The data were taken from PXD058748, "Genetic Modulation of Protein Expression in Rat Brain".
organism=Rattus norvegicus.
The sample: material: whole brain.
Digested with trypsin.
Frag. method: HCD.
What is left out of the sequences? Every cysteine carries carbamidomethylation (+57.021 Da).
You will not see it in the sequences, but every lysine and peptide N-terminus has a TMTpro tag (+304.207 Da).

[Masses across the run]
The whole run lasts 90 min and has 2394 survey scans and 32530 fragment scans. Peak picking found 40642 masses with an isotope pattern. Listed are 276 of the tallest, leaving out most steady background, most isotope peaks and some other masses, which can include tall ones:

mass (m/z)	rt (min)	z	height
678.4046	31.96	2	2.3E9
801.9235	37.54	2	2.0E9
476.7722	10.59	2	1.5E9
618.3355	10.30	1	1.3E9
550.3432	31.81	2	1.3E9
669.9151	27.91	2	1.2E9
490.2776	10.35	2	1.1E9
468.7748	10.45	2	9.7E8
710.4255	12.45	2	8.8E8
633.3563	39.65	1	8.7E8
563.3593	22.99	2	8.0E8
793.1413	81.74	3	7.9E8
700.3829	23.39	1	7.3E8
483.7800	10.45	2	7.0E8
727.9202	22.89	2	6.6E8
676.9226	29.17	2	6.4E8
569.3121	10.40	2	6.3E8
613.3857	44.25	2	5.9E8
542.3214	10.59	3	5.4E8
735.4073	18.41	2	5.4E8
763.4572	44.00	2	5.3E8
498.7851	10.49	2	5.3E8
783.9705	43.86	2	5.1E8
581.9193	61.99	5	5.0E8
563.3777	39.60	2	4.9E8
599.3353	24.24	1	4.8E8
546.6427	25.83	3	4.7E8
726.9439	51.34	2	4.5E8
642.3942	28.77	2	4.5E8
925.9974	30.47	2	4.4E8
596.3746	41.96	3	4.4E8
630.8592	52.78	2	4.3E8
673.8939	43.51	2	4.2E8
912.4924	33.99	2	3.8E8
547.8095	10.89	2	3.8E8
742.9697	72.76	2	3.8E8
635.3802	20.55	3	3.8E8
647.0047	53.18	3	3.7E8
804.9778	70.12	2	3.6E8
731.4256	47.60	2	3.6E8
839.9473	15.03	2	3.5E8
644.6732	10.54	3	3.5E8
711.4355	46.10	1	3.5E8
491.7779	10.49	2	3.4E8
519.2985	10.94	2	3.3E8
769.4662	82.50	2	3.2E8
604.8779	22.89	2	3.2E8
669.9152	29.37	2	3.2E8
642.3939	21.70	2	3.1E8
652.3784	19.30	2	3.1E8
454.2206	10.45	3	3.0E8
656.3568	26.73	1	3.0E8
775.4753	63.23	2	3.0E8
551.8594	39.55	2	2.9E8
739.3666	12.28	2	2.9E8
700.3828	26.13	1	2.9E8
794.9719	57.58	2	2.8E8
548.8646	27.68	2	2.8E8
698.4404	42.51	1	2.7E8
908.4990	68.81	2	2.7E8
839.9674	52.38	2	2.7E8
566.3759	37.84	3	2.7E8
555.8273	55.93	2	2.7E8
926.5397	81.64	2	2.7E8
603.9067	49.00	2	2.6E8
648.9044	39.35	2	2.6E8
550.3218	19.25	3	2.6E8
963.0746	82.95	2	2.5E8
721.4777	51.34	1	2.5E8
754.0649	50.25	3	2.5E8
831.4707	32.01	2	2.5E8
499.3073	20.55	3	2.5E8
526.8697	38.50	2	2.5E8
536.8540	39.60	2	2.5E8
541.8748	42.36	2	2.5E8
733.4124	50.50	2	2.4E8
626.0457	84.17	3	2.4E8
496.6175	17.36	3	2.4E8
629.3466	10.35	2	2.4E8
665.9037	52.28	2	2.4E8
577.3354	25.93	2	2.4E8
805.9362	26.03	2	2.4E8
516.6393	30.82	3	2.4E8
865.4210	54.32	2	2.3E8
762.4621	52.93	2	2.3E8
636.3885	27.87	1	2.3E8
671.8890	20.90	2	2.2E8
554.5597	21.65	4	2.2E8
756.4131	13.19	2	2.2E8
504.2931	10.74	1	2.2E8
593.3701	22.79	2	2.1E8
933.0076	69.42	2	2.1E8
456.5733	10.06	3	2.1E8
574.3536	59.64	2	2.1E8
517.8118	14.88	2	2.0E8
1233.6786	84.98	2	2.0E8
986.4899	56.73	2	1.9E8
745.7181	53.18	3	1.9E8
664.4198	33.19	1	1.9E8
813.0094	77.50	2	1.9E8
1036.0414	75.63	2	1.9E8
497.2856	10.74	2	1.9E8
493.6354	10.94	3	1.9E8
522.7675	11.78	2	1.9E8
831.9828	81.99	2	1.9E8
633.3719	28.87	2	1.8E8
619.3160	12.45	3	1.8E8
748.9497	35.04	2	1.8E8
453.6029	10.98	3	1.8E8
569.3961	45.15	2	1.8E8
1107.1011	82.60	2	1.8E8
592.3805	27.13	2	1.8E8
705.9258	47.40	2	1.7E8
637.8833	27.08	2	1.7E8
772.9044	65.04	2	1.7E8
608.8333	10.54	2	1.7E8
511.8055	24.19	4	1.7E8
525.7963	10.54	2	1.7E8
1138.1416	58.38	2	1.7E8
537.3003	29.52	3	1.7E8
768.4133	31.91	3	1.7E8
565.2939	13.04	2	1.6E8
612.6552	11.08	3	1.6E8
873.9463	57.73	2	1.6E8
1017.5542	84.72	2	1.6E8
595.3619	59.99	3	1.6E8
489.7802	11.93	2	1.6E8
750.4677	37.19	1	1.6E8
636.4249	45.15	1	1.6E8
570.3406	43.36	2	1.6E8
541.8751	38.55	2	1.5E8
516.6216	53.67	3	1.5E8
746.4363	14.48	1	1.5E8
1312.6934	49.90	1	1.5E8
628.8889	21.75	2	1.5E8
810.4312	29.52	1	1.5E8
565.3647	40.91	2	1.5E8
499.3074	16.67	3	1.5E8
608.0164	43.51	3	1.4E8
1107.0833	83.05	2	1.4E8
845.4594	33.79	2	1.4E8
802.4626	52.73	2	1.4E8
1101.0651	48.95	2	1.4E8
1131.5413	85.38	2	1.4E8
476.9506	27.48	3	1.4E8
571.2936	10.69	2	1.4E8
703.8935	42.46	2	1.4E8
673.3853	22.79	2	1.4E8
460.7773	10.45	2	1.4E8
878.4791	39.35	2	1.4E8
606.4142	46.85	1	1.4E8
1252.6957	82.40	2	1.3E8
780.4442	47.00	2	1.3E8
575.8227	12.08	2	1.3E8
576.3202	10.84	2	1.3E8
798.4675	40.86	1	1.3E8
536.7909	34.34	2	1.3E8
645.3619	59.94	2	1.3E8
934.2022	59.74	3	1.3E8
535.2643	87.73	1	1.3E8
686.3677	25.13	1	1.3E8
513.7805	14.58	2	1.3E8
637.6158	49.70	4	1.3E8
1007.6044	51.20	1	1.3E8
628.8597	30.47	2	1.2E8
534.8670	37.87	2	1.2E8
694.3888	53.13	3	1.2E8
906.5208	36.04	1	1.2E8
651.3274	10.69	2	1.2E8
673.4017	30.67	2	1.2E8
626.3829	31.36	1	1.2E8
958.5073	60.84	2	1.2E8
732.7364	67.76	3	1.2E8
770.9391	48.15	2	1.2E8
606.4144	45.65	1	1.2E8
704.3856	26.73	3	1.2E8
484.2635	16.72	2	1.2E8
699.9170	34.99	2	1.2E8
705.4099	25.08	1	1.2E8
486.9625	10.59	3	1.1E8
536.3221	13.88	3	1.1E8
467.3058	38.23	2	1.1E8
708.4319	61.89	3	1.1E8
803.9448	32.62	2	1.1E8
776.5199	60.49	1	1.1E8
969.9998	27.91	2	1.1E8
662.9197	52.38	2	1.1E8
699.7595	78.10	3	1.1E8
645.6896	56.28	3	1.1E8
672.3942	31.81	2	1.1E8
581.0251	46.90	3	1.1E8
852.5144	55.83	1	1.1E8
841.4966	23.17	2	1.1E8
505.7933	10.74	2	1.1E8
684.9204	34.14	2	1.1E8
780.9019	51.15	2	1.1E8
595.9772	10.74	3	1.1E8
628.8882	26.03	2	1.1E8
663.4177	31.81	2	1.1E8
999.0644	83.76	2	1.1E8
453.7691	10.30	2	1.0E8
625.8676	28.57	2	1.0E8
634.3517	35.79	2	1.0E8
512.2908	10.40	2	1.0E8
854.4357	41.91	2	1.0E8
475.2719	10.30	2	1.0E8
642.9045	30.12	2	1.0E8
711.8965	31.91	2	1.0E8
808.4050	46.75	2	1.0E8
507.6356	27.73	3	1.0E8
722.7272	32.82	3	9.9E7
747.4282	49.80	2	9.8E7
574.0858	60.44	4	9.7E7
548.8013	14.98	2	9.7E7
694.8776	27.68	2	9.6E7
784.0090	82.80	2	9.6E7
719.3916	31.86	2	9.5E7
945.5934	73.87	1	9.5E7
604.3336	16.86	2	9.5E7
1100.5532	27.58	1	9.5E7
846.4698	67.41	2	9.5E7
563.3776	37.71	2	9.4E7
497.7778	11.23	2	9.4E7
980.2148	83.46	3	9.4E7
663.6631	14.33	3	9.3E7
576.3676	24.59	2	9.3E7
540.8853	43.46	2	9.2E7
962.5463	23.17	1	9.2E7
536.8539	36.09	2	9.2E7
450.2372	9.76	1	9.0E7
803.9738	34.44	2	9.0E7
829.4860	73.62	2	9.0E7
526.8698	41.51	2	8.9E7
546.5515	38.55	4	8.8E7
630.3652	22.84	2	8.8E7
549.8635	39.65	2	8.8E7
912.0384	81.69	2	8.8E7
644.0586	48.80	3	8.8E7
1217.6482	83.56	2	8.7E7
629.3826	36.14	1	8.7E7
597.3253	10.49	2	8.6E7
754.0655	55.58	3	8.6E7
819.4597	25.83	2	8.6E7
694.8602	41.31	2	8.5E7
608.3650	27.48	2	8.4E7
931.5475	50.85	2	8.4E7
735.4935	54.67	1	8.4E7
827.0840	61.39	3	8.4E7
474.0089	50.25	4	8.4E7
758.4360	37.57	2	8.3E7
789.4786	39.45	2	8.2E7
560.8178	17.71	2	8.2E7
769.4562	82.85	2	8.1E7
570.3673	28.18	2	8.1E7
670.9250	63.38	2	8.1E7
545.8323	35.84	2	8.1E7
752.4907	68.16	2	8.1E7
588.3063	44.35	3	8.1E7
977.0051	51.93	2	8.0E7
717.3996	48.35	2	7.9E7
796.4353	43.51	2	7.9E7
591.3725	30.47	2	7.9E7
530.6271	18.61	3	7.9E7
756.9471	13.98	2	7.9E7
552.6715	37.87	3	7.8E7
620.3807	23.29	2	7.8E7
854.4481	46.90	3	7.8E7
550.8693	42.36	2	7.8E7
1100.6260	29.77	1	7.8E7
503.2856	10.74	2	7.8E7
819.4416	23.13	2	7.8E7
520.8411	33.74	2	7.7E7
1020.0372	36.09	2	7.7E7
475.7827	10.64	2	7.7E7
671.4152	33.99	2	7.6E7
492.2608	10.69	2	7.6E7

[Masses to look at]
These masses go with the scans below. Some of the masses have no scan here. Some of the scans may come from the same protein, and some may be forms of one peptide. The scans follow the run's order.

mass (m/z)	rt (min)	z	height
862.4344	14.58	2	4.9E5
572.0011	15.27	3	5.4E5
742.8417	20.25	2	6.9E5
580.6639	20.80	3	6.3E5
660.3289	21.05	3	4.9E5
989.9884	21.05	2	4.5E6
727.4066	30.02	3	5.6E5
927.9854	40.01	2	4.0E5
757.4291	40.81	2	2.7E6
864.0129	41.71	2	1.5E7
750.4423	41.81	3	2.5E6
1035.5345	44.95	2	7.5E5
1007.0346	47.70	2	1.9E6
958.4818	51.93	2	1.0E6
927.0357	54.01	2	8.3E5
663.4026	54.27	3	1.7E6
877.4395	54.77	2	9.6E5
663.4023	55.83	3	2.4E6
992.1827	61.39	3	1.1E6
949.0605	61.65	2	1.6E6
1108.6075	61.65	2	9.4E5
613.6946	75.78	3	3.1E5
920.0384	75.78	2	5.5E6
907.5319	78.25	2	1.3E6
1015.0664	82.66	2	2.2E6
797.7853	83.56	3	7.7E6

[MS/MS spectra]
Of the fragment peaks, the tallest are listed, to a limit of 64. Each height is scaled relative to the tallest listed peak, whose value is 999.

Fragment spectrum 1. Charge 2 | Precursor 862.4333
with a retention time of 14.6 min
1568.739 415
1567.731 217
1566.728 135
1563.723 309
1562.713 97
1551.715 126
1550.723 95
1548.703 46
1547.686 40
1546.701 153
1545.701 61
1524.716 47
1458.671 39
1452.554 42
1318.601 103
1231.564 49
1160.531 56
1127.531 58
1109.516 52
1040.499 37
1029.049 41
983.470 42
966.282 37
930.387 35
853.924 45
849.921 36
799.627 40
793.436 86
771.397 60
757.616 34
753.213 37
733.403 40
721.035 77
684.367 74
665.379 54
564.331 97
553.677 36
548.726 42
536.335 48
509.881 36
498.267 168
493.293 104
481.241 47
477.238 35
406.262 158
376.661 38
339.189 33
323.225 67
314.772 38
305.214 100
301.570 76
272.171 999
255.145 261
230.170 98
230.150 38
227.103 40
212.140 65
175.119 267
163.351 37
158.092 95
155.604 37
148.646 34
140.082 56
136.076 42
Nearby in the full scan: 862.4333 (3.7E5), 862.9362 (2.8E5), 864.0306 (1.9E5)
Peptide: TSATQCSSVPEPR
Match probability: 99%
Fragment assignments: 158.092 -> y1-NH3; 175.119 -> y1; 227.103 -> int(PE); 255.145 -> y2-NH3; 272.171 -> y2; 305.214 -> whole tag; 406.262 -> b1; 481.241 -> y4-NH3; 493.293 -> b2; 498.267 -> y4; 536.335 -> a3; 564.331 -> b3; 665.379 -> b4; 684.367 -> y6; 771.397 -> y7; 793.436 -> b5; 853.924 -> p-NH3 2+; 1040.499 -> b7; 1109.516 -> b8-H2O; 1127.531 -> b8; 1160.531 -> y10; 1231.564 -> y11; 1318.601 -> y12

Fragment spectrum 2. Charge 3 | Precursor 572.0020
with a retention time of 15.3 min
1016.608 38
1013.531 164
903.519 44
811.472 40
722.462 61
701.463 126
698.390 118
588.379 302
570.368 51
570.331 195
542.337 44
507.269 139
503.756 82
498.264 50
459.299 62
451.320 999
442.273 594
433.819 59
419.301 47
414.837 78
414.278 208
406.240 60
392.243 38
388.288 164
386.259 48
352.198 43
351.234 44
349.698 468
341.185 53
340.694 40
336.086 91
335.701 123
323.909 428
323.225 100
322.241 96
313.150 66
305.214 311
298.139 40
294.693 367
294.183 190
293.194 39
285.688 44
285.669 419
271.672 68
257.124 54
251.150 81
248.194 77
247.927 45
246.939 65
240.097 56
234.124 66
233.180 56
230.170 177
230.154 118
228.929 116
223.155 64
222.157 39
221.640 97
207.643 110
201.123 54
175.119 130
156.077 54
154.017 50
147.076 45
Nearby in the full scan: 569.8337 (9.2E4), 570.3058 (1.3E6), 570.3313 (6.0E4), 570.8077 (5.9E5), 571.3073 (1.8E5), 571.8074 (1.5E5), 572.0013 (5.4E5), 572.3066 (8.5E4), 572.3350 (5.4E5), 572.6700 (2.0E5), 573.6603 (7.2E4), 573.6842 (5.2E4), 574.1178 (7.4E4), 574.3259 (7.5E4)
Peptide: HQQLSDLHK
Match probability: 99%
Fragment assignments: 201.123 -> int(LS); 221.640 -> b1 2+; 223.155 -> int(LH-CO); 251.150 -> int(LH); 257.124 -> int(QQ); 285.669 -> b2 2+; 294.693 -> y2 2+; 305.214 -> whole tag; 340.694 -> b3-H2O 2+; 341.185 -> b3-NH3 2+; 349.698 -> b3 2+; 351.234 -> y3 2+; 406.240 -> b4 2+; 414.278 -> a1; 442.273 -> b1; 451.320 -> y1; 498.264 -> b6-H2O 2+; 507.269 -> b6 2+; 542.337 -> a2; 570.331 -> b2; 570.368 -> y2-H2O; 588.379 -> y2; 698.390 -> b3; 701.463 -> y3; 811.472 -> b4; 903.519 -> y5; 1013.531 -> b6; 1016.608 -> y6

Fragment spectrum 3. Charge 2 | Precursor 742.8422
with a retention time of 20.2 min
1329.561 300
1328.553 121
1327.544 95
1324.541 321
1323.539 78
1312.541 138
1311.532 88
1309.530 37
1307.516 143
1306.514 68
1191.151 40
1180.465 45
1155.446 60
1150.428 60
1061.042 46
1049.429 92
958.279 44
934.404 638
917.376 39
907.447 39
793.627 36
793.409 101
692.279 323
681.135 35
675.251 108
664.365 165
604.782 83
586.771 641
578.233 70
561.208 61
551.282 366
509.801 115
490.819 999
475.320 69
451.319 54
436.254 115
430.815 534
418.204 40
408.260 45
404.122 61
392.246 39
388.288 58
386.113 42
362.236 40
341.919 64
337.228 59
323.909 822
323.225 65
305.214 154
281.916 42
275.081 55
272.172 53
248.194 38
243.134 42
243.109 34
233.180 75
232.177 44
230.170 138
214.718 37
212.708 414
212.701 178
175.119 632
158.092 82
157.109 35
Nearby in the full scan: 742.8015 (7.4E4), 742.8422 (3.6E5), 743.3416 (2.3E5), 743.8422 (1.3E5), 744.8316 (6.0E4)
Peptide: MDLENCQDR
Match probability: 99%
Fragment assignments: 157.109 -> y1-H2O; 158.092 -> y1-NH3; 175.119 -> y1; 305.214 -> whole tag; 386.113 -> int(ENC-H2O); 404.122 -> int(ENC); 408.260 -> a1; 418.204 -> y3; 436.254 -> b1; 551.282 -> b2; 561.208 -> y4-NH3; 578.233 -> y4; 664.365 -> b3; 675.251 -> y5-NH3; 692.279 -> y5; 793.409 -> b4; 907.447 -> b5; 917.376 -> y7-NH3; 934.404 -> y7; 1049.429 -> y8

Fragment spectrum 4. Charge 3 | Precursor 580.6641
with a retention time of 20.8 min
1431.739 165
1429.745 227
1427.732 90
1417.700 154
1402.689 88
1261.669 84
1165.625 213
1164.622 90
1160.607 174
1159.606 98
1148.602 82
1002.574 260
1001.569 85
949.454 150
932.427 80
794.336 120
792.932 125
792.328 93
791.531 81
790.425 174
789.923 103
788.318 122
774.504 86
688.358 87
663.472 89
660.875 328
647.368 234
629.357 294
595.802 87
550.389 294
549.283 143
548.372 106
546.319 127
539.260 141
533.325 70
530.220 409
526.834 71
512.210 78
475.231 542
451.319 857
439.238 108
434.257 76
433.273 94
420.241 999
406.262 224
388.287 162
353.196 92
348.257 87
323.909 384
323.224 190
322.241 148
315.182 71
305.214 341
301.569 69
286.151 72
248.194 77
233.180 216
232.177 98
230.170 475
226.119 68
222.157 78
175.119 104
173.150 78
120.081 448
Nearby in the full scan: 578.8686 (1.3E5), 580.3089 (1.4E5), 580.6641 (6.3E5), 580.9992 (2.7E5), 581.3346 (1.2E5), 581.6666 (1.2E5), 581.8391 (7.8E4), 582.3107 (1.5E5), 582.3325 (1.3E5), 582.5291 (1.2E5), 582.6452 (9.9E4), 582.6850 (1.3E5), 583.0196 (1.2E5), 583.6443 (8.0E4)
Peptide: DEREDQLVK
Match probability: 99%
Fragment assignments: 305.214 -> whole tag; 353.196 -> b3 2+; 420.241 -> b1; 451.319 -> y1; 475.231 -> b5 2+; 530.220 -> int(ERED); 539.260 -> b6 2+; 549.283 -> b2; 550.389 -> y2; 595.802 -> b7 2+; 660.875 -> y8 2+; 663.472 -> y3; 688.358 -> b3-NH3; 774.504 -> y4-NH3; 791.531 -> y4; 932.427 -> b5-NH3; 949.454 -> b5

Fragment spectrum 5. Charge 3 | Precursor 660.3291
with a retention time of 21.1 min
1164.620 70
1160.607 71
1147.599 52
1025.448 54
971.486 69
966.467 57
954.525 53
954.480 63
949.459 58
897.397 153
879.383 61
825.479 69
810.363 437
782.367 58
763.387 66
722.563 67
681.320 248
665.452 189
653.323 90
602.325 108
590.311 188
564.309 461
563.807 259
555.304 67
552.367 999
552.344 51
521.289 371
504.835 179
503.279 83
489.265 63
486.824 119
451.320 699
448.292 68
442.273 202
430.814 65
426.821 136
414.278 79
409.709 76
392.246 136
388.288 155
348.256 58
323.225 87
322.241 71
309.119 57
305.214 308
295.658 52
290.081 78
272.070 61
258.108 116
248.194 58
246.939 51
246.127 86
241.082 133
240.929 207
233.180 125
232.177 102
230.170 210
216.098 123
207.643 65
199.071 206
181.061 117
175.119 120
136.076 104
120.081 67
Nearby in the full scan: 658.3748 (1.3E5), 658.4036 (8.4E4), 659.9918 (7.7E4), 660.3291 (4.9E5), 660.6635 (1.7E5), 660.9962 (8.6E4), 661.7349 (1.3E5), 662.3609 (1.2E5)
Peptide: SECESQECITK
Match probability: 99%
Fragment assignments: 305.214 -> whole tag; 392.246 -> b1; 451.320 -> y1; 503.279 -> b2-H2O; 521.289 -> b2; 552.367 -> y2; 653.323 -> a3; 665.452 -> y3; 681.320 -> b3; 782.367 -> a4; 810.363 -> b4; 825.479 -> y4; 879.383 -> b5-H2O; 897.397 -> b5; 954.525 -> y5; 1025.448 -> b6

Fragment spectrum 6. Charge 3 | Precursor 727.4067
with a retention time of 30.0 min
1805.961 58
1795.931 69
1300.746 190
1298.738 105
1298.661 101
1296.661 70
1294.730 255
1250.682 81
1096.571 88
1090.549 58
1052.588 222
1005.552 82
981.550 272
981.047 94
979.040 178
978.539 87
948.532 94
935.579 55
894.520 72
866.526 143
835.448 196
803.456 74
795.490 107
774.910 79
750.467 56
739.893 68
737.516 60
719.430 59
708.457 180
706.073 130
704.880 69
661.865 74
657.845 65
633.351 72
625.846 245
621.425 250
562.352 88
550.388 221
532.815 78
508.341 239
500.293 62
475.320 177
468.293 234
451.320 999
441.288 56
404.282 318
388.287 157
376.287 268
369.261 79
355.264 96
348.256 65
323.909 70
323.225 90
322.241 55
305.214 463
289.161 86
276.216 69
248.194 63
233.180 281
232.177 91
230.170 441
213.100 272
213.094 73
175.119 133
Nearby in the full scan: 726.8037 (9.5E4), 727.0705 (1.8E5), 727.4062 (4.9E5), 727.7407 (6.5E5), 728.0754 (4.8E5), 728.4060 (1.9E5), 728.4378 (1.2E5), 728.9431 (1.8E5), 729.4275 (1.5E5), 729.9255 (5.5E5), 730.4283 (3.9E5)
Peptide: KM(ox)DEADASSAVK
Match probability: 99%
Fragment assignments: 305.214 -> whole tag; 369.261 -> b1 2+; 451.320 -> y1; 500.293 -> b3 2+; 550.388 -> y2; 621.425 -> y3; 657.845 -> b6 2+; 706.073 -> p-CH4SO 3+; 708.457 -> y4; 737.516 -> b1; 795.490 -> y5; 866.526 -> y6; 935.579 -> b3-CH4SO; 981.550 -> y7; 1052.588 -> y8; 1250.682 -> b6-CH4SO; 1296.661 -> y10

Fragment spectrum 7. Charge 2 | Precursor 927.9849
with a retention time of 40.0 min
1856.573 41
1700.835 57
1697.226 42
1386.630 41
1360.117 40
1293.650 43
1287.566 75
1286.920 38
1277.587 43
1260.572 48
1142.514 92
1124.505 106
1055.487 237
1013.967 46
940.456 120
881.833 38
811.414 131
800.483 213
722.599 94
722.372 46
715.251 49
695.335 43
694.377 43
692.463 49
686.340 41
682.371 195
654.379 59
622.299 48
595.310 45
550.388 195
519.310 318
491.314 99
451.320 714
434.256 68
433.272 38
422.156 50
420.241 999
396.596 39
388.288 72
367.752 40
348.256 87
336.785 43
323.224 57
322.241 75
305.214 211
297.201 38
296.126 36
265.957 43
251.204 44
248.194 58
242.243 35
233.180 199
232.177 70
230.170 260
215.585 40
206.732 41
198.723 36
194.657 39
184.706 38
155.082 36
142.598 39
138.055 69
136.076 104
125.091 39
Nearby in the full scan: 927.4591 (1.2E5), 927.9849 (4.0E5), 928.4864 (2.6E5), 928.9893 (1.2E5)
Peptide: DVYEEDSYVK
Match probability: 99%
Fragment assignments: 136.076 -> immonium Y; 305.214 -> whole tag; 420.241 -> b1; 422.156 -> int(YEE); 451.320 -> y1; 491.314 -> a2; 519.310 -> b2; 550.388 -> y2; 654.379 -> a3; 682.371 -> b3; 800.483 -> y4; 811.414 -> b4; 940.456 -> b5; 1055.487 -> b6; 1124.505 -> b7-H2O; 1142.514 -> b7; 1287.566 -> b8-H2O; 1386.630 -> b9-H2O

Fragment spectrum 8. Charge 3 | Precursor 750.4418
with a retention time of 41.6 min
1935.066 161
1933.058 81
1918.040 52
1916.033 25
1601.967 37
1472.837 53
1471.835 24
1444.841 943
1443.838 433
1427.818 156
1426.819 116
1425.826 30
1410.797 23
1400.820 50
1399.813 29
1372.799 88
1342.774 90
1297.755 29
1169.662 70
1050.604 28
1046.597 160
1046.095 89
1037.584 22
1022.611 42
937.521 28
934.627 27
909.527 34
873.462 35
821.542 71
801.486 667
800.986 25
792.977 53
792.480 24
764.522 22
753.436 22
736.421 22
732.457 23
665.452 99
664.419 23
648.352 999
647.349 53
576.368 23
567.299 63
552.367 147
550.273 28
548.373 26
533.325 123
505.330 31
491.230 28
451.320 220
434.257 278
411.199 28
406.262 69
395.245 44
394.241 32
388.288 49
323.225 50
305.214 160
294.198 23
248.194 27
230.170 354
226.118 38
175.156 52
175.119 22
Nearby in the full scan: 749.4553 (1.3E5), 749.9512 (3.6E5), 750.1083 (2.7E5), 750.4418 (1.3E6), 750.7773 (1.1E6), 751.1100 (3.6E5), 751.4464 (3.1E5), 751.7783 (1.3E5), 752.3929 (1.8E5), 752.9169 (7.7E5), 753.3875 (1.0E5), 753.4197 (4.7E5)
Peptide: EVDPQGQRTIGVITK
Match probability: 99%
Fragment assignments: 226.118 -> int(PQ); 305.214 -> whole tag; 406.262 -> a1; 411.199 -> int(PQGQ); 434.257 -> b1; 451.320 -> y1; 505.330 -> a2; 533.325 -> b2; 552.367 -> y2; 567.299 -> int(PQGQR); 648.352 -> b3; 665.452 -> y3; 764.522 -> y4; 792.480 -> y12-H2O 2+; 792.977 -> y12-NH3 2+; 801.486 -> y12 2+; 821.542 -> y5; 873.462 -> b5; 934.627 -> y6; 1601.967 -> y12

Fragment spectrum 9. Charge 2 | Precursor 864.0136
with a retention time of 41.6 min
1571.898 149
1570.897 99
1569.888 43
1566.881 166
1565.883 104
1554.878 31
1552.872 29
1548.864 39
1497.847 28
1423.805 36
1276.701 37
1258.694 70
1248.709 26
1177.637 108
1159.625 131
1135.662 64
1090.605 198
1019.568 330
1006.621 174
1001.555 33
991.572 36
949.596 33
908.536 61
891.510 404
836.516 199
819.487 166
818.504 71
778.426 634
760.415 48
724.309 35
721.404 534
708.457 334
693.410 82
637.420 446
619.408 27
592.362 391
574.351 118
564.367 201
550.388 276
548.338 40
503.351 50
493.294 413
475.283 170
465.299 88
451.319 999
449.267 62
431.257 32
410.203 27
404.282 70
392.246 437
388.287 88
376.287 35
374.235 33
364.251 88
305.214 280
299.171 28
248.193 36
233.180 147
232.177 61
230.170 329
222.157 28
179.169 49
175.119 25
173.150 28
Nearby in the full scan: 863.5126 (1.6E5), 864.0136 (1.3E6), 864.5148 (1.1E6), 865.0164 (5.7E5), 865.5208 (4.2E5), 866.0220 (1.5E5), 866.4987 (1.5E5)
Peptide: STVEGIQASVK
Match probability: 99%
Fragment assignments: 299.171 -> int(GIQ); 305.214 -> whole tag; 364.251 -> a1; 392.246 -> b1; 451.319 -> y1; 465.299 -> a2; 475.283 -> b2-H2O; 493.294 -> b2; 550.388 -> y2; 564.367 -> a3; 574.351 -> b3-H2O; 592.362 -> b3; 619.408 -> y3-H2O; 637.420 -> y3; 693.410 -> a4; 708.457 -> y4; 721.404 -> b4; 760.415 -> b5-H2O; 778.426 -> b5; 818.504 -> y5-H2O; 819.487 -> y5-NH3; 836.516 -> y5; 891.510 -> b6; 949.596 -> y6; 991.572 -> a7; 1001.555 -> b7-H2O; 1006.621 -> y7; 1019.568 -> b7; 1090.605 -> b8; 1135.662 -> y8; 1159.625 -> b9-H2O; 1177.637 -> b9; 1248.709 -> a10; 1258.694 -> b10-H2O; 1276.701 -> b10

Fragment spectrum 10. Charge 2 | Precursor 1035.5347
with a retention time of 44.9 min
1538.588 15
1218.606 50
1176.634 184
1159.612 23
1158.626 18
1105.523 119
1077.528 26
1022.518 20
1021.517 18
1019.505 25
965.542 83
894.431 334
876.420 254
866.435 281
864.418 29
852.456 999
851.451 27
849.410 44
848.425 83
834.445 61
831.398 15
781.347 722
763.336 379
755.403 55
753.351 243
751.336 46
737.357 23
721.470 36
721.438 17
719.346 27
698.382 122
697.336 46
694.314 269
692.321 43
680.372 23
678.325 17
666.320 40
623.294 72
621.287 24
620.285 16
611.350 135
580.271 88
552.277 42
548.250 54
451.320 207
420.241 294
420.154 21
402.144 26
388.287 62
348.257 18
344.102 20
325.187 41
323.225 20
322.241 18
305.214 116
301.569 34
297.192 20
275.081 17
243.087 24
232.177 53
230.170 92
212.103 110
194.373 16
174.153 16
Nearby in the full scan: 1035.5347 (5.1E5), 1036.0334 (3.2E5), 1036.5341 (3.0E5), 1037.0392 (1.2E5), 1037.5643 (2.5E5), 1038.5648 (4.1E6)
Peptide: DCNSIPNIPGSCK
Match probability: 99%
Fragment assignments: 212.103 -> int(PN); 275.081 -> int(CN); 305.214 -> whole tag; 325.187 -> int(IPN); 402.144 -> int(PGSC); 420.241 -> b1; 451.320 -> y1; 552.277 -> a2; 580.271 -> b2; 611.350 -> y2; 666.320 -> a3; 680.372 -> y3-H2O; 694.314 -> b3; 698.382 -> y3; 753.351 -> a4; 755.403 -> y4; 763.336 -> b4-H2O; 781.347 -> b4; 834.445 -> y5-H2O; 852.456 -> y5; 866.435 -> a5; 876.420 -> b5-H2O; 894.431 -> b5; 965.542 -> y6; 1077.528 -> a7; 1105.523 -> b7; 1158.626 -> y8-H2O; 1159.612 -> y8-NH3; 1176.634 -> y8; 1218.606 -> b8

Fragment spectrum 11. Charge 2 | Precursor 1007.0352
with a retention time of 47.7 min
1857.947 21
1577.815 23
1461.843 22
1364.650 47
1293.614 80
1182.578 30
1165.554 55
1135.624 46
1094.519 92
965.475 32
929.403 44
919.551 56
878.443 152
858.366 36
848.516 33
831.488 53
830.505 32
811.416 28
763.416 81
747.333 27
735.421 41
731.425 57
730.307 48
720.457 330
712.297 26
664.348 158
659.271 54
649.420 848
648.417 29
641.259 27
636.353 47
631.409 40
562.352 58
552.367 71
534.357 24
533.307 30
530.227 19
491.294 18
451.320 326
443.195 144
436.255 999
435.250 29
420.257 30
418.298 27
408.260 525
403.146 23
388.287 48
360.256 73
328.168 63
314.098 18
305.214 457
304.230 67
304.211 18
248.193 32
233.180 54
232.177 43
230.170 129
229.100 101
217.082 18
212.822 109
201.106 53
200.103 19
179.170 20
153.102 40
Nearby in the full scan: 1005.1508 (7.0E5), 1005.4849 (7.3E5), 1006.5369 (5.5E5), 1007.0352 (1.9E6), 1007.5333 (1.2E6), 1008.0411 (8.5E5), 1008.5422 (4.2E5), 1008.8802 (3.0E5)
Peptide: MPMVDSEAQAPTK
Match probability: 99%
Fragment assignments: 200.103 -> int(AQ); 201.106 -> int(PM-CO); 217.082 -> int(SE); 229.100 -> int(PM); 305.214 -> whole tag; 328.168 -> int(PMV); 403.146 -> int(DSEA); 408.260 -> a1; 436.255 -> b1; 443.195 -> int(PMVD); 451.320 -> y1; 530.227 -> int(PMVDS); 533.307 -> b2; 534.357 -> y2-H2O; 552.367 -> y2; 631.409 -> y3-H2O; 636.353 -> a3; 649.420 -> y3; 659.271 -> int(PMVDSE); 664.348 -> b3; 720.457 -> y4; 735.421 -> a4; 763.416 -> b4; 830.505 -> y5-H2O; 831.488 -> y5-NH3; 848.516 -> y5; 878.443 -> b5; 919.551 -> y6; 965.475 -> b6; 1094.519 -> b7; 1135.624 -> y8; 1165.554 -> b8; 1293.614 -> b9; 1364.650 -> b10; 1577.815 -> y12

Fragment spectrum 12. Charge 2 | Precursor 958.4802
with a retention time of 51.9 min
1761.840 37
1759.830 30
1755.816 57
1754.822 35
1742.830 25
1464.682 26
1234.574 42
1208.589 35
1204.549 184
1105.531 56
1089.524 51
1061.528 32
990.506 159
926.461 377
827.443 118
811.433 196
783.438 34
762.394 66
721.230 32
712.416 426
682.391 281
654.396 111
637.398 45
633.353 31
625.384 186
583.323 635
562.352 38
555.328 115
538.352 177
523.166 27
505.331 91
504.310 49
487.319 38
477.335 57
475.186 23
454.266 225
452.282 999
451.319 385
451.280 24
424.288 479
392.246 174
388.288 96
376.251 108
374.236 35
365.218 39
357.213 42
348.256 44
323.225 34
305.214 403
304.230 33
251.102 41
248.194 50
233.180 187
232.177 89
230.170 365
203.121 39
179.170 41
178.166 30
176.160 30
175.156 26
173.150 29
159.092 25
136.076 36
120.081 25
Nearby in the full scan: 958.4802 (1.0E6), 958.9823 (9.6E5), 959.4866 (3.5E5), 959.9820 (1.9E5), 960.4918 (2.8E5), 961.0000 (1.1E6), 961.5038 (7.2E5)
Peptide: FMVEDYDSSSK
Match probability: 99%
Fragment assignments: 120.081 -> immonium F; 136.076 -> immonium Y; 305.214 -> whole tag; 424.288 -> a1; 451.319 -> y1; 452.282 -> b1; 475.186 -> int(MVED); 523.166 -> int(EDYD); 538.352 -> y2; 555.328 -> a2; 583.323 -> b2; 625.384 -> y3; 654.396 -> a3; 682.391 -> b3; 712.416 -> y4; 783.438 -> a4; 811.433 -> b4; 827.443 -> y5; 926.461 -> b5; 990.506 -> y6; 1061.528 -> a6; 1089.524 -> b6; 1105.531 -> y7; 1204.549 -> b7; 1234.574 -> y8; 1464.682 -> y10

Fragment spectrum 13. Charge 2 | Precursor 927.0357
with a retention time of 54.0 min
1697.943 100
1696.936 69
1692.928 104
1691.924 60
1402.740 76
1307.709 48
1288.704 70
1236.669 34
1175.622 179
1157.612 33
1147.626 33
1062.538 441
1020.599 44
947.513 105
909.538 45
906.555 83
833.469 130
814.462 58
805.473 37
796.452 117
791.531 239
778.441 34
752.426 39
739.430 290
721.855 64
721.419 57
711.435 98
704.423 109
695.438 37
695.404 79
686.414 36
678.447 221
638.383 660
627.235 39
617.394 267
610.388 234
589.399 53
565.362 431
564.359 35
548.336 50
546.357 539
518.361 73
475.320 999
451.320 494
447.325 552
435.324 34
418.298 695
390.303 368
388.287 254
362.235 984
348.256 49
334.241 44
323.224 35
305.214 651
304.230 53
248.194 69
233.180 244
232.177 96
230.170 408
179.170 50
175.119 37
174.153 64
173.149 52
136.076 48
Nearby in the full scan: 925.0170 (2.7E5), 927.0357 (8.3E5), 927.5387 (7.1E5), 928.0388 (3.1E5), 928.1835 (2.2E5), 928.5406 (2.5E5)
Peptide: LQASENDLLNK
Match probability: 99%
Fragment assignments: 305.214 -> whole tag; 390.303 -> a1; 418.298 -> b1; 451.320 -> y1; 518.361 -> a2; 546.357 -> b2; 548.336 -> y2-NH3; 565.362 -> y2; 589.399 -> a3; 617.394 -> b3; 678.447 -> y3; 686.414 -> b4-H2O; 704.423 -> b4; 791.531 -> y4; 805.473 -> a5; 833.469 -> b5; 906.555 -> y5; 947.513 -> b6; 1020.599 -> y6; 1062.538 -> b7; 1147.626 -> a8; 1157.612 -> b8-H2O; 1175.622 -> b8; 1236.669 -> y8; 1288.704 -> b9; 1307.709 -> y9; 1402.740 -> b10

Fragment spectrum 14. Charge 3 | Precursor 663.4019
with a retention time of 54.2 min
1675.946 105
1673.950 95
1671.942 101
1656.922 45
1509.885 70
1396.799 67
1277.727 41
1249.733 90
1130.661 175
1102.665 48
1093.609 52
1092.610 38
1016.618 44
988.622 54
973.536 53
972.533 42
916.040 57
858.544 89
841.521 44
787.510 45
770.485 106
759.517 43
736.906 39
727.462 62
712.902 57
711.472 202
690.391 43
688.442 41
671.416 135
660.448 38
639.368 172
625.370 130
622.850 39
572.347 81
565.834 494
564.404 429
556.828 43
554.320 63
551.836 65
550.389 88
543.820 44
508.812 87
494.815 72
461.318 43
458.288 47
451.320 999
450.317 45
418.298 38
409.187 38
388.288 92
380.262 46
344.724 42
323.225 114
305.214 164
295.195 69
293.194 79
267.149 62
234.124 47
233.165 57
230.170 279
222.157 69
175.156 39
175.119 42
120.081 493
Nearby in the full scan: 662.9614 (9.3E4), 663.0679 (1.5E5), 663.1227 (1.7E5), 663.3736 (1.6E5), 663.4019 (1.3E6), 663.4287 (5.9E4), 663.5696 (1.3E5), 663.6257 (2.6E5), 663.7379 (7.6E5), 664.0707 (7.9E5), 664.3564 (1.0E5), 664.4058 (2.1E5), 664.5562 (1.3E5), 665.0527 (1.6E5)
Peptide: RQVVAGTNFFIK
Match probability: 99%
Fragment assignments: 120.081 -> immonium F; 305.214 -> whole tag; 344.724 -> b3 2+; 409.187 -> int(NFF); 451.320 -> y1; 458.288 -> b6 2+; 461.318 -> b1; 508.812 -> b7 2+; 556.828 -> b8-H2O 2+; 564.404 -> y2; 565.834 -> b8 2+; 572.347 -> b2-NH3; 639.368 -> b9 2+; 660.448 -> a3; 671.416 -> b3-NH3; 688.442 -> b3; 711.472 -> y3; 712.902 -> b10 2+; 759.517 -> a4; 770.485 -> b4-NH3; 787.510 -> b4; 841.521 -> b5-NH3; 858.544 -> b5; 988.622 -> a7; 1016.618 -> b7; 1102.665 -> a8; 1130.661 -> b8; 1249.733 -> a9; 1277.727 -> b9; 1509.885 -> y11-H2O

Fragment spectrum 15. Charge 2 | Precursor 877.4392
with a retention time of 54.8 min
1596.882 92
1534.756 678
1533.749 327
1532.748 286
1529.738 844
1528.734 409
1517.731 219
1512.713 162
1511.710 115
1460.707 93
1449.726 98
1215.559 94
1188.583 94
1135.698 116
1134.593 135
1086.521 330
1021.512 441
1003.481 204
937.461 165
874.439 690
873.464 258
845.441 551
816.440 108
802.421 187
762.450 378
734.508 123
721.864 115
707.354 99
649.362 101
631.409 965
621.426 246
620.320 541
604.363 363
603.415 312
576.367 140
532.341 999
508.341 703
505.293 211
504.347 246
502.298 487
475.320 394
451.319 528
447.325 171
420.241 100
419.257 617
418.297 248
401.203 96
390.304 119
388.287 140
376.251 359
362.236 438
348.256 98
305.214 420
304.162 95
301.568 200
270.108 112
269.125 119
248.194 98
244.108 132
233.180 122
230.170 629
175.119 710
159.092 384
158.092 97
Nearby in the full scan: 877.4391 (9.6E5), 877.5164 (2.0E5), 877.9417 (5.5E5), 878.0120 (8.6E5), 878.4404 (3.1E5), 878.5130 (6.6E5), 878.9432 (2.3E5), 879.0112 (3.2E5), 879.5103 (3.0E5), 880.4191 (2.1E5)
Peptide: GLEM(ox)EGWEVVER
Match probability: 99%
Fragment assignments: 158.092 -> y1-NH3; 159.092 -> immonium W; 175.119 -> y1; 304.162 -> y2; 305.214 -> whole tag; 362.236 -> b1; 447.325 -> a2; 475.320 -> b2; 502.298 -> y4; 576.367 -> a3; 604.363 -> b3; 816.440 -> b5-CH4SO; 845.441 -> p-CH4SO 2+; 873.464 -> b6-CH4SO; 874.439 -> y7; 937.461 -> b6; 1003.481 -> y8; 1086.521 -> y9-CH4SO; 1188.583 -> b8-CH4SO; 1215.559 -> y10-CH4SO

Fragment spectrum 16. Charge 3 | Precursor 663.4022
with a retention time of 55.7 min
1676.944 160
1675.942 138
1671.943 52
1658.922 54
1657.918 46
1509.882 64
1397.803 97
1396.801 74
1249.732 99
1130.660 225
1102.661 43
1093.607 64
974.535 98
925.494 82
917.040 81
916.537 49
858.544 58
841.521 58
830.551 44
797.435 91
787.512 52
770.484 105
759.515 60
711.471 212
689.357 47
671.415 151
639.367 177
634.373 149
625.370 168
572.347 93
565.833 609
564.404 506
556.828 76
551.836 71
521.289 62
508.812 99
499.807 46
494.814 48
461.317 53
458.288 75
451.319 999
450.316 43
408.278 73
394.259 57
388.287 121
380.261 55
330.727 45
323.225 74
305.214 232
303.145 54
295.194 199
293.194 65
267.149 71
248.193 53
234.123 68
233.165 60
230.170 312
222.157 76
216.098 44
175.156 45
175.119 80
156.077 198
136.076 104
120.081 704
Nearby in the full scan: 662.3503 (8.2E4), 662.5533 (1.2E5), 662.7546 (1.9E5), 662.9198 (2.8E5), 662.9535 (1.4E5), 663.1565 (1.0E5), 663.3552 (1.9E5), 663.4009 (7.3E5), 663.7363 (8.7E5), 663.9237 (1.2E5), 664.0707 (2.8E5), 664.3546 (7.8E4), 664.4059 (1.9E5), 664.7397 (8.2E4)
Same precursor as scan 14, but 2 min later. The peaks in common include scan 14's b6 2+, b7 2+, b8, b8 2+, b9 2+, y1, y2 and y3.
Peptide: RQVVAGTNFFIK
Match probability: 99%
Fragment assignments: 120.081 -> immonium F; 216.098 -> int(TN); 305.214 -> whole tag; 394.259 -> b4 2+; 451.319 -> y1; 458.288 -> b6 2+; 461.317 -> b1; 499.807 -> b7-H2O 2+; 508.812 -> b7 2+; 556.828 -> b8-H2O 2+; 564.404 -> y2; 565.833 -> b8 2+; 572.347 -> b2-NH3; 639.367 -> b9 2+; 671.415 -> b3-NH3; 711.471 -> y3; 759.515 -> a4; 770.484 -> b4-NH3; 787.512 -> b4; 830.551 -> a5; 841.521 -> b5-NH3; 858.544 -> b5; 1102.661 -> a8; 1130.660 -> b8; 1509.882 -> y11-H2O

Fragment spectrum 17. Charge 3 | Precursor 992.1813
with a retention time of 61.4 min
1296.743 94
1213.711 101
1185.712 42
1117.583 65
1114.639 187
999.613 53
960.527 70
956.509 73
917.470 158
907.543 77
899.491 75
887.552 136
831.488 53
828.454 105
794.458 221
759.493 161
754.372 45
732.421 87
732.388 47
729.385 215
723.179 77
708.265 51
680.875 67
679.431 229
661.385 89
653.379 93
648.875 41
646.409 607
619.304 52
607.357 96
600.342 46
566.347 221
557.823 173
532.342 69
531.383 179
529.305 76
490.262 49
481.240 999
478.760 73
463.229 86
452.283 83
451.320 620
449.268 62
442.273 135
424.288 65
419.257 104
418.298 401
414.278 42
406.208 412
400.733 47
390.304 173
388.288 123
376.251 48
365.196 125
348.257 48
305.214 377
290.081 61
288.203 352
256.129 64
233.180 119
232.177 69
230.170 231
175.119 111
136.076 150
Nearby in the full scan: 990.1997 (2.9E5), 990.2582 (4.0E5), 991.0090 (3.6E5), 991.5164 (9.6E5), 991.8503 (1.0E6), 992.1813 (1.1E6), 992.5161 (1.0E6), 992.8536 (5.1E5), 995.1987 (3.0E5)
Peptide: FKDDVM(ox)PGTYCEIDLDK
Match probability: 99%
Fragment assignments: 136.076 -> immonium Y; 256.129 -> int(PGT); 305.214 -> whole tag; 424.288 -> a1; 451.320 -> y1; 452.283 -> b1; 557.823 -> b4 2+; 566.347 -> y2; 607.357 -> b5 2+; 679.431 -> y3; 680.875 -> b6 2+; 708.265 -> int(PGTYCE); 794.458 -> y4; 907.543 -> y5; 999.613 -> b3; 1114.639 -> b4; 1185.712 -> a5; 1213.711 -> b5; 1296.743 -> b6-CH4SO

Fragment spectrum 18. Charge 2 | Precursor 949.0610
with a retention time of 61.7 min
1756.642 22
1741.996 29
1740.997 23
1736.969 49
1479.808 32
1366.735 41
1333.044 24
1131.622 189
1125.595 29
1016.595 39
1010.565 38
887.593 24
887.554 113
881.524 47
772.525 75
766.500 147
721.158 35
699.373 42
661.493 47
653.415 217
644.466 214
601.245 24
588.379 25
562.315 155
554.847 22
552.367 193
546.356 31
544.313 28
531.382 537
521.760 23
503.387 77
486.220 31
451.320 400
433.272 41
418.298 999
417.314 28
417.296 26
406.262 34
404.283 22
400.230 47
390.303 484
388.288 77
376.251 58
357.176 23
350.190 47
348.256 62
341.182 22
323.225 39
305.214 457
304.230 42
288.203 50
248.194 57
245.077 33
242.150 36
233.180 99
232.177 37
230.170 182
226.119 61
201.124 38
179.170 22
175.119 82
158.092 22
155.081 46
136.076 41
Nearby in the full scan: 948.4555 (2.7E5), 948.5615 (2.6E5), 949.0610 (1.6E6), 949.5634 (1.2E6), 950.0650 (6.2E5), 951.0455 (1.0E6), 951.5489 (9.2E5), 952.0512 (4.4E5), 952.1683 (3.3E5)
Peptide: IILQDEDITTK
Match probability: 99%
Fragment assignments: 242.150 -> int(LQ); 245.077 -> int(DE); 305.214 -> whole tag; 357.176 -> int(LQD); 390.303 -> a1; 418.298 -> b1; 451.320 -> y1; 486.220 -> int(LQDE); 503.387 -> a2; 531.382 -> b2; 552.367 -> y2; 644.466 -> b3; 653.415 -> y3; 766.500 -> y4; 772.525 -> b4; 881.524 -> y5; 887.554 -> b5; 1010.565 -> y6; 1016.595 -> b6; 1125.595 -> y7; 1131.622 -> b7; 1366.735 -> y9

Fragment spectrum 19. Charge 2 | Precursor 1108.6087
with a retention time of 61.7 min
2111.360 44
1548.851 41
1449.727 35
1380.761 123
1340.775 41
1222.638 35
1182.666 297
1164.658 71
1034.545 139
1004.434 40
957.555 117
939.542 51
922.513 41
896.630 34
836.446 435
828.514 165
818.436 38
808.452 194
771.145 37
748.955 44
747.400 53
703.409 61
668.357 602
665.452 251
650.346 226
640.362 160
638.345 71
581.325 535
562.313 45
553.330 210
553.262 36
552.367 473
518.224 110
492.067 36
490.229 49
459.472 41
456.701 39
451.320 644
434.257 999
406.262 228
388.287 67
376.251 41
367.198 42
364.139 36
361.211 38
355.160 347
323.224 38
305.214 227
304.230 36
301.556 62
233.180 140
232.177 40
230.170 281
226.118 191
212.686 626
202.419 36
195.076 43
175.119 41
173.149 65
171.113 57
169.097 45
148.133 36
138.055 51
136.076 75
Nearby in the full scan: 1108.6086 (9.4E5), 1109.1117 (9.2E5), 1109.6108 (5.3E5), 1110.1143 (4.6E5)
Peptide: EFSPAPTPQEYLTK
Match probability: 99%
Fragment assignments: 136.076 -> immonium Y; 169.097 -> int(PA); 226.118 -> int(PQ); 305.214 -> whole tag; 355.160 -> int(PQE); 367.198 -> int(PAPT); 406.262 -> a1; 434.257 -> b1; 451.320 -> y1; 518.224 -> int(PQEY); 552.367 -> y2; 553.262 -> int(PTPQE); 553.330 -> a2; 581.325 -> b2; 640.362 -> a3; 650.346 -> b3-H2O; 665.452 -> y3; 668.357 -> b3; 747.400 -> b4-H2O; 808.452 -> a5; 828.514 -> y4; 836.446 -> b5; 939.542 -> y5-H2O; 957.555 -> y5; 1034.545 -> b7; 1164.658 -> y7-H2O; 1182.666 -> y7; 1380.761 -> y9; 1548.851 -> y11

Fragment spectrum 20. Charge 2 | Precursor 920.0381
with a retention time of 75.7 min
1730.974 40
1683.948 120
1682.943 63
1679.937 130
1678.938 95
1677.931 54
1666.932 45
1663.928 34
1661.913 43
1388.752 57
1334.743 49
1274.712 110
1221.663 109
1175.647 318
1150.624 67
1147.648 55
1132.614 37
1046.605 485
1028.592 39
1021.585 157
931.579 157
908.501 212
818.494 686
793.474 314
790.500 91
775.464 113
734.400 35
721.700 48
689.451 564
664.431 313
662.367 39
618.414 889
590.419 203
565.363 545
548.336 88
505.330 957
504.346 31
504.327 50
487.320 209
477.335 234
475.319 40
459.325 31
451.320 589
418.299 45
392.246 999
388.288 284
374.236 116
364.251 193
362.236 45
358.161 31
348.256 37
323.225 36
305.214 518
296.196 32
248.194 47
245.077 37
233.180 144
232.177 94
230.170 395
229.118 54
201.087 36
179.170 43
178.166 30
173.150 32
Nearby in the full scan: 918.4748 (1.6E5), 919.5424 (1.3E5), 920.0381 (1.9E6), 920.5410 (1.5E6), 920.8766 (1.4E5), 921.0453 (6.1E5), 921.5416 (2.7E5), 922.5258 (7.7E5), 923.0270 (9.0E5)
Peptide: SLLAELDEVNK
Match probability: 99%
Fragment assignments: 201.087 -> int(AE); 229.118 -> int(LD); 245.077 -> int(DE); 305.214 -> whole tag; 358.161 -> int(ELD); 364.251 -> a1; 392.246 -> b1; 451.320 -> y1; 477.335 -> a2; 487.320 -> b2-H2O; 505.330 -> b2; 548.336 -> y2-NH3; 565.363 -> y2; 590.419 -> a3; 618.414 -> b3; 664.431 -> y3; 689.451 -> b4; 775.464 -> y4-H2O; 790.500 -> a5; 793.474 -> y4; 818.494 -> b5; 908.501 -> y5; 931.579 -> b6; 1021.585 -> y6; 1028.592 -> b7-H2O; 1046.605 -> b7; 1132.614 -> y7-H2O; 1147.648 -> a8; 1150.624 -> y7; 1175.647 -> b8; 1221.663 -> y8; 1274.712 -> b9; 1334.743 -> y9; 1388.752 -> b10

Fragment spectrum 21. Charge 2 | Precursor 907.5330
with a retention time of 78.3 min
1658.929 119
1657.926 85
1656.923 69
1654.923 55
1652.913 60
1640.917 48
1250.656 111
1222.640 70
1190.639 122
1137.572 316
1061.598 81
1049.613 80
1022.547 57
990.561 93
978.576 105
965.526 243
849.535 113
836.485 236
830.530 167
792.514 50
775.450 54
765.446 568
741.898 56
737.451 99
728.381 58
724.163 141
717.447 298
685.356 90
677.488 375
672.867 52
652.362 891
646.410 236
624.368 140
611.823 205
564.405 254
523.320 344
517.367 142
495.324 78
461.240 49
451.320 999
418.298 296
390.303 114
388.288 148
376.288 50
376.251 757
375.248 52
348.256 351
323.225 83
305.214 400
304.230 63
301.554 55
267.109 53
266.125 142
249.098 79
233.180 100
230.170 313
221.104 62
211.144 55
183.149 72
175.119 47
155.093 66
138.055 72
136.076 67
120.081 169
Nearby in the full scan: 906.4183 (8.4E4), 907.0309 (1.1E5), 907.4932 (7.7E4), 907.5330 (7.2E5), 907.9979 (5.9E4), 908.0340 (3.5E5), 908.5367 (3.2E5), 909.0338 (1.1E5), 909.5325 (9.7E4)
Peptide: AFELAEGDLLK
Match probability: 99%
Fragment assignments: 120.081 -> immonium F; 305.214 -> whole tag; 348.256 -> a1; 376.251 -> b1; 451.320 -> y1; 461.240 -> int(FELA); 495.324 -> a2; 523.320 -> b2; 564.405 -> y2; 624.368 -> a3; 652.362 -> b3; 677.488 -> y3; 737.451 -> a4; 765.446 -> b4; 792.514 -> y4; 836.485 -> b5; 849.535 -> y5; 965.526 -> b6; 978.576 -> y6; 1022.547 -> b7; 1049.613 -> y7; 1137.572 -> b8; 1250.656 -> b9

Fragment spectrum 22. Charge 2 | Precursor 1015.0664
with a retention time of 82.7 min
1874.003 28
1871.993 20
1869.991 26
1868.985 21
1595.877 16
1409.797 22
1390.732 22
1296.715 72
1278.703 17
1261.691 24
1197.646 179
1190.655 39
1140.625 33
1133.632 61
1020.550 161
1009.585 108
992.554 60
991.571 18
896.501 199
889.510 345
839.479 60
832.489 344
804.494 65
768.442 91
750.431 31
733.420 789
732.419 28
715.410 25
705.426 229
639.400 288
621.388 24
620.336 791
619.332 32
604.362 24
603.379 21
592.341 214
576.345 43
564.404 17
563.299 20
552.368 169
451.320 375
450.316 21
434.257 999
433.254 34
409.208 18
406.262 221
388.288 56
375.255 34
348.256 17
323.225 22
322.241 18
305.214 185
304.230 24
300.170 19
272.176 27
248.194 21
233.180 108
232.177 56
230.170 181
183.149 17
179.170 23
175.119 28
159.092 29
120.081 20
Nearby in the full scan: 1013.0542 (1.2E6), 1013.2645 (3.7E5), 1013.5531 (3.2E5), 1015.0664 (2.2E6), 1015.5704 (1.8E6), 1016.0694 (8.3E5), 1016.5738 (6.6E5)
Peptide: EWLVGMLGAESTK
Match probability: 99%
Fragment assignments: 159.092 -> immonium W; 272.176 -> int(WL-CO); 300.170 -> int(WL); 305.214 -> whole tag; 406.262 -> a1; 434.257 -> b1; 451.320 -> y1; 552.368 -> y2; 592.341 -> a2; 620.336 -> b2; 621.388 -> y3-H2O; 639.400 -> y3; 705.426 -> a3; 715.410 -> b3-H2O; 733.420 -> b3; 750.431 -> y4-H2O; 768.442 -> y4; 804.494 -> a4; 832.489 -> b4; 839.479 -> y5; 889.510 -> b5; 896.501 -> y6; 991.571 -> y7-H2O; 992.554 -> y7-NH3; 1009.585 -> y7; 1020.550 -> b6; 1133.632 -> b7; 1140.625 -> y8; 1190.655 -> b8; 1197.646 -> y9; 1261.691 -> b9; 1278.703 -> y10-H2O; 1296.715 -> y10; 1390.732 -> b10; 1409.797 -> y11; 1595.877 -> y12

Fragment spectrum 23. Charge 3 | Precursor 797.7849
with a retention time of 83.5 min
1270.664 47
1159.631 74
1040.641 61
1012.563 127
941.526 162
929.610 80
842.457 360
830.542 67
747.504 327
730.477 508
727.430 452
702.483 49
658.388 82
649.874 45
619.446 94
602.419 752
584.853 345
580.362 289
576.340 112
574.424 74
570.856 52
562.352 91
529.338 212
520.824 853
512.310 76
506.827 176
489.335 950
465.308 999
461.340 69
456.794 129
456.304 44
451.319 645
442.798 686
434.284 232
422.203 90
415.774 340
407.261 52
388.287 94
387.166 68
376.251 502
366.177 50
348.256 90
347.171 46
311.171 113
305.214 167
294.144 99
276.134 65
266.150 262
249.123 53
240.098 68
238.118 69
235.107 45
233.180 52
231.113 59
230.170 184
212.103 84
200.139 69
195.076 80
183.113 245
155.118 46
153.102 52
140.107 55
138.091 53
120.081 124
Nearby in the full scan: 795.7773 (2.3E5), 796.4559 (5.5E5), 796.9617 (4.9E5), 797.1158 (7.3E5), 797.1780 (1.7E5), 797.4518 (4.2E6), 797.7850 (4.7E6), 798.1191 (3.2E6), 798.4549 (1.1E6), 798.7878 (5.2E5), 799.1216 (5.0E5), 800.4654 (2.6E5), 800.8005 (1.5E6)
Peptide: ALLQM(ox)VQQFAVDFEK
Match probability: 90%
Fragment assignments: 120.081 -> immonium F; 276.134 -> int(QF); 305.214 -> whole tag; 347.171 -> int(QFA); 348.256 -> a1; 376.251 -> b1; 451.319 -> y1; 461.340 -> a2; 489.335 -> b2; 562.352 -> y2-H2O; 574.424 -> a3; 580.362 -> y2; 602.419 -> b3; 702.483 -> a4; 727.430 -> y3; 730.477 -> b4; 842.457 -> y4; 941.526 -> y5; 1012.563 -> y6; 1040.641 -> b7-CH4SO; 1159.631 -> y7; 1270.664 -> y8-NH3

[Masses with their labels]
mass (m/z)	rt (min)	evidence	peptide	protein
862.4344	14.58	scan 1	TSATQCSSVPEPR	Csmd2
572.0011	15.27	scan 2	HQQLSDLHK	Rbm5
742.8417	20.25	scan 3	MDLENCQDR	Limch1
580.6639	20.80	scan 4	DEREDQLVK	Clip1
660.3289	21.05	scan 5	SECESQECITK	Lancl2
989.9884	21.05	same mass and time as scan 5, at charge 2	SECESQECITK	Lancl2
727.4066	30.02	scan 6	KM(ox)DEADASSAVK	Tardbp
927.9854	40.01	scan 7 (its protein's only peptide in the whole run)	DVYEEDSYVK	Ret (rests on one peptide)
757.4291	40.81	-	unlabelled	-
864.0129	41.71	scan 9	STVEGIQASVK	Vcl
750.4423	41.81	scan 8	EVDPQGQRTIGVITK	Dnm1
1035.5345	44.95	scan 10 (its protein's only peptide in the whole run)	DCNSIPNIPGSCK	Ephb3 (rests on one peptide)
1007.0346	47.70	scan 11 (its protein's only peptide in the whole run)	MPMVDSEAQAPTK	Chrm1 (rests on one peptide)
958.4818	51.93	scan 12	FMVEDYDSSSK	Plcd1
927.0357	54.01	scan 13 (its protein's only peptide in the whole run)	LQASENDLLNK	Tbc1d1 (rests on one peptide)
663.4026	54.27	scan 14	RQVVAGTNFFIK	Cstb
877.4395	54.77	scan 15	GLEM(ox)EGWEVVER	Dnajc11
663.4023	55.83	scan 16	RQVVAGTNFFIK	Cstb
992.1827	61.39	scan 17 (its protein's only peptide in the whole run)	FKDDVM(ox)PGTYCEIDLDK	Tm9sf3 (rests on one peptide)
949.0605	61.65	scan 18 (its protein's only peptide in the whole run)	IILQDEDITTK	Plxna3 (rests on one peptide)
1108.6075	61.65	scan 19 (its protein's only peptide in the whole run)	EFSPAPTPQEYLTK	Ttc27 (rests on one peptide)
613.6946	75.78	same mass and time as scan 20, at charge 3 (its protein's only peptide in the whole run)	SLLAELDEVNK	Ocln (rests on one peptide)
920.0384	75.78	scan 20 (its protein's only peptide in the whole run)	SLLAELDEVNK	Ocln (rests on one peptide)
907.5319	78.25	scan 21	AFELAEGDLLK	Csmd2
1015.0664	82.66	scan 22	EWLVGMLGAESTK	Top2b
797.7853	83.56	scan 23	ALLQM(ox)VQQFAVDFEK	Dnm1 (or a close relative)

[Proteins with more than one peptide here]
- Scans 1 and 21: 2 peptides of CUB and Sushi multiple domains 2 (Csmd2, A0ABK0LJ80). These scans cover residues 1215-1225 and 1803-1815 of its 3640 residues.
- Scans 8 and 23: 2 peptides of Dynamin-1 (Dnm1, P21575). These scans cover residues 192-206 and 328-342 of its 864 residues. 1 of the peptides could also come from a close relative.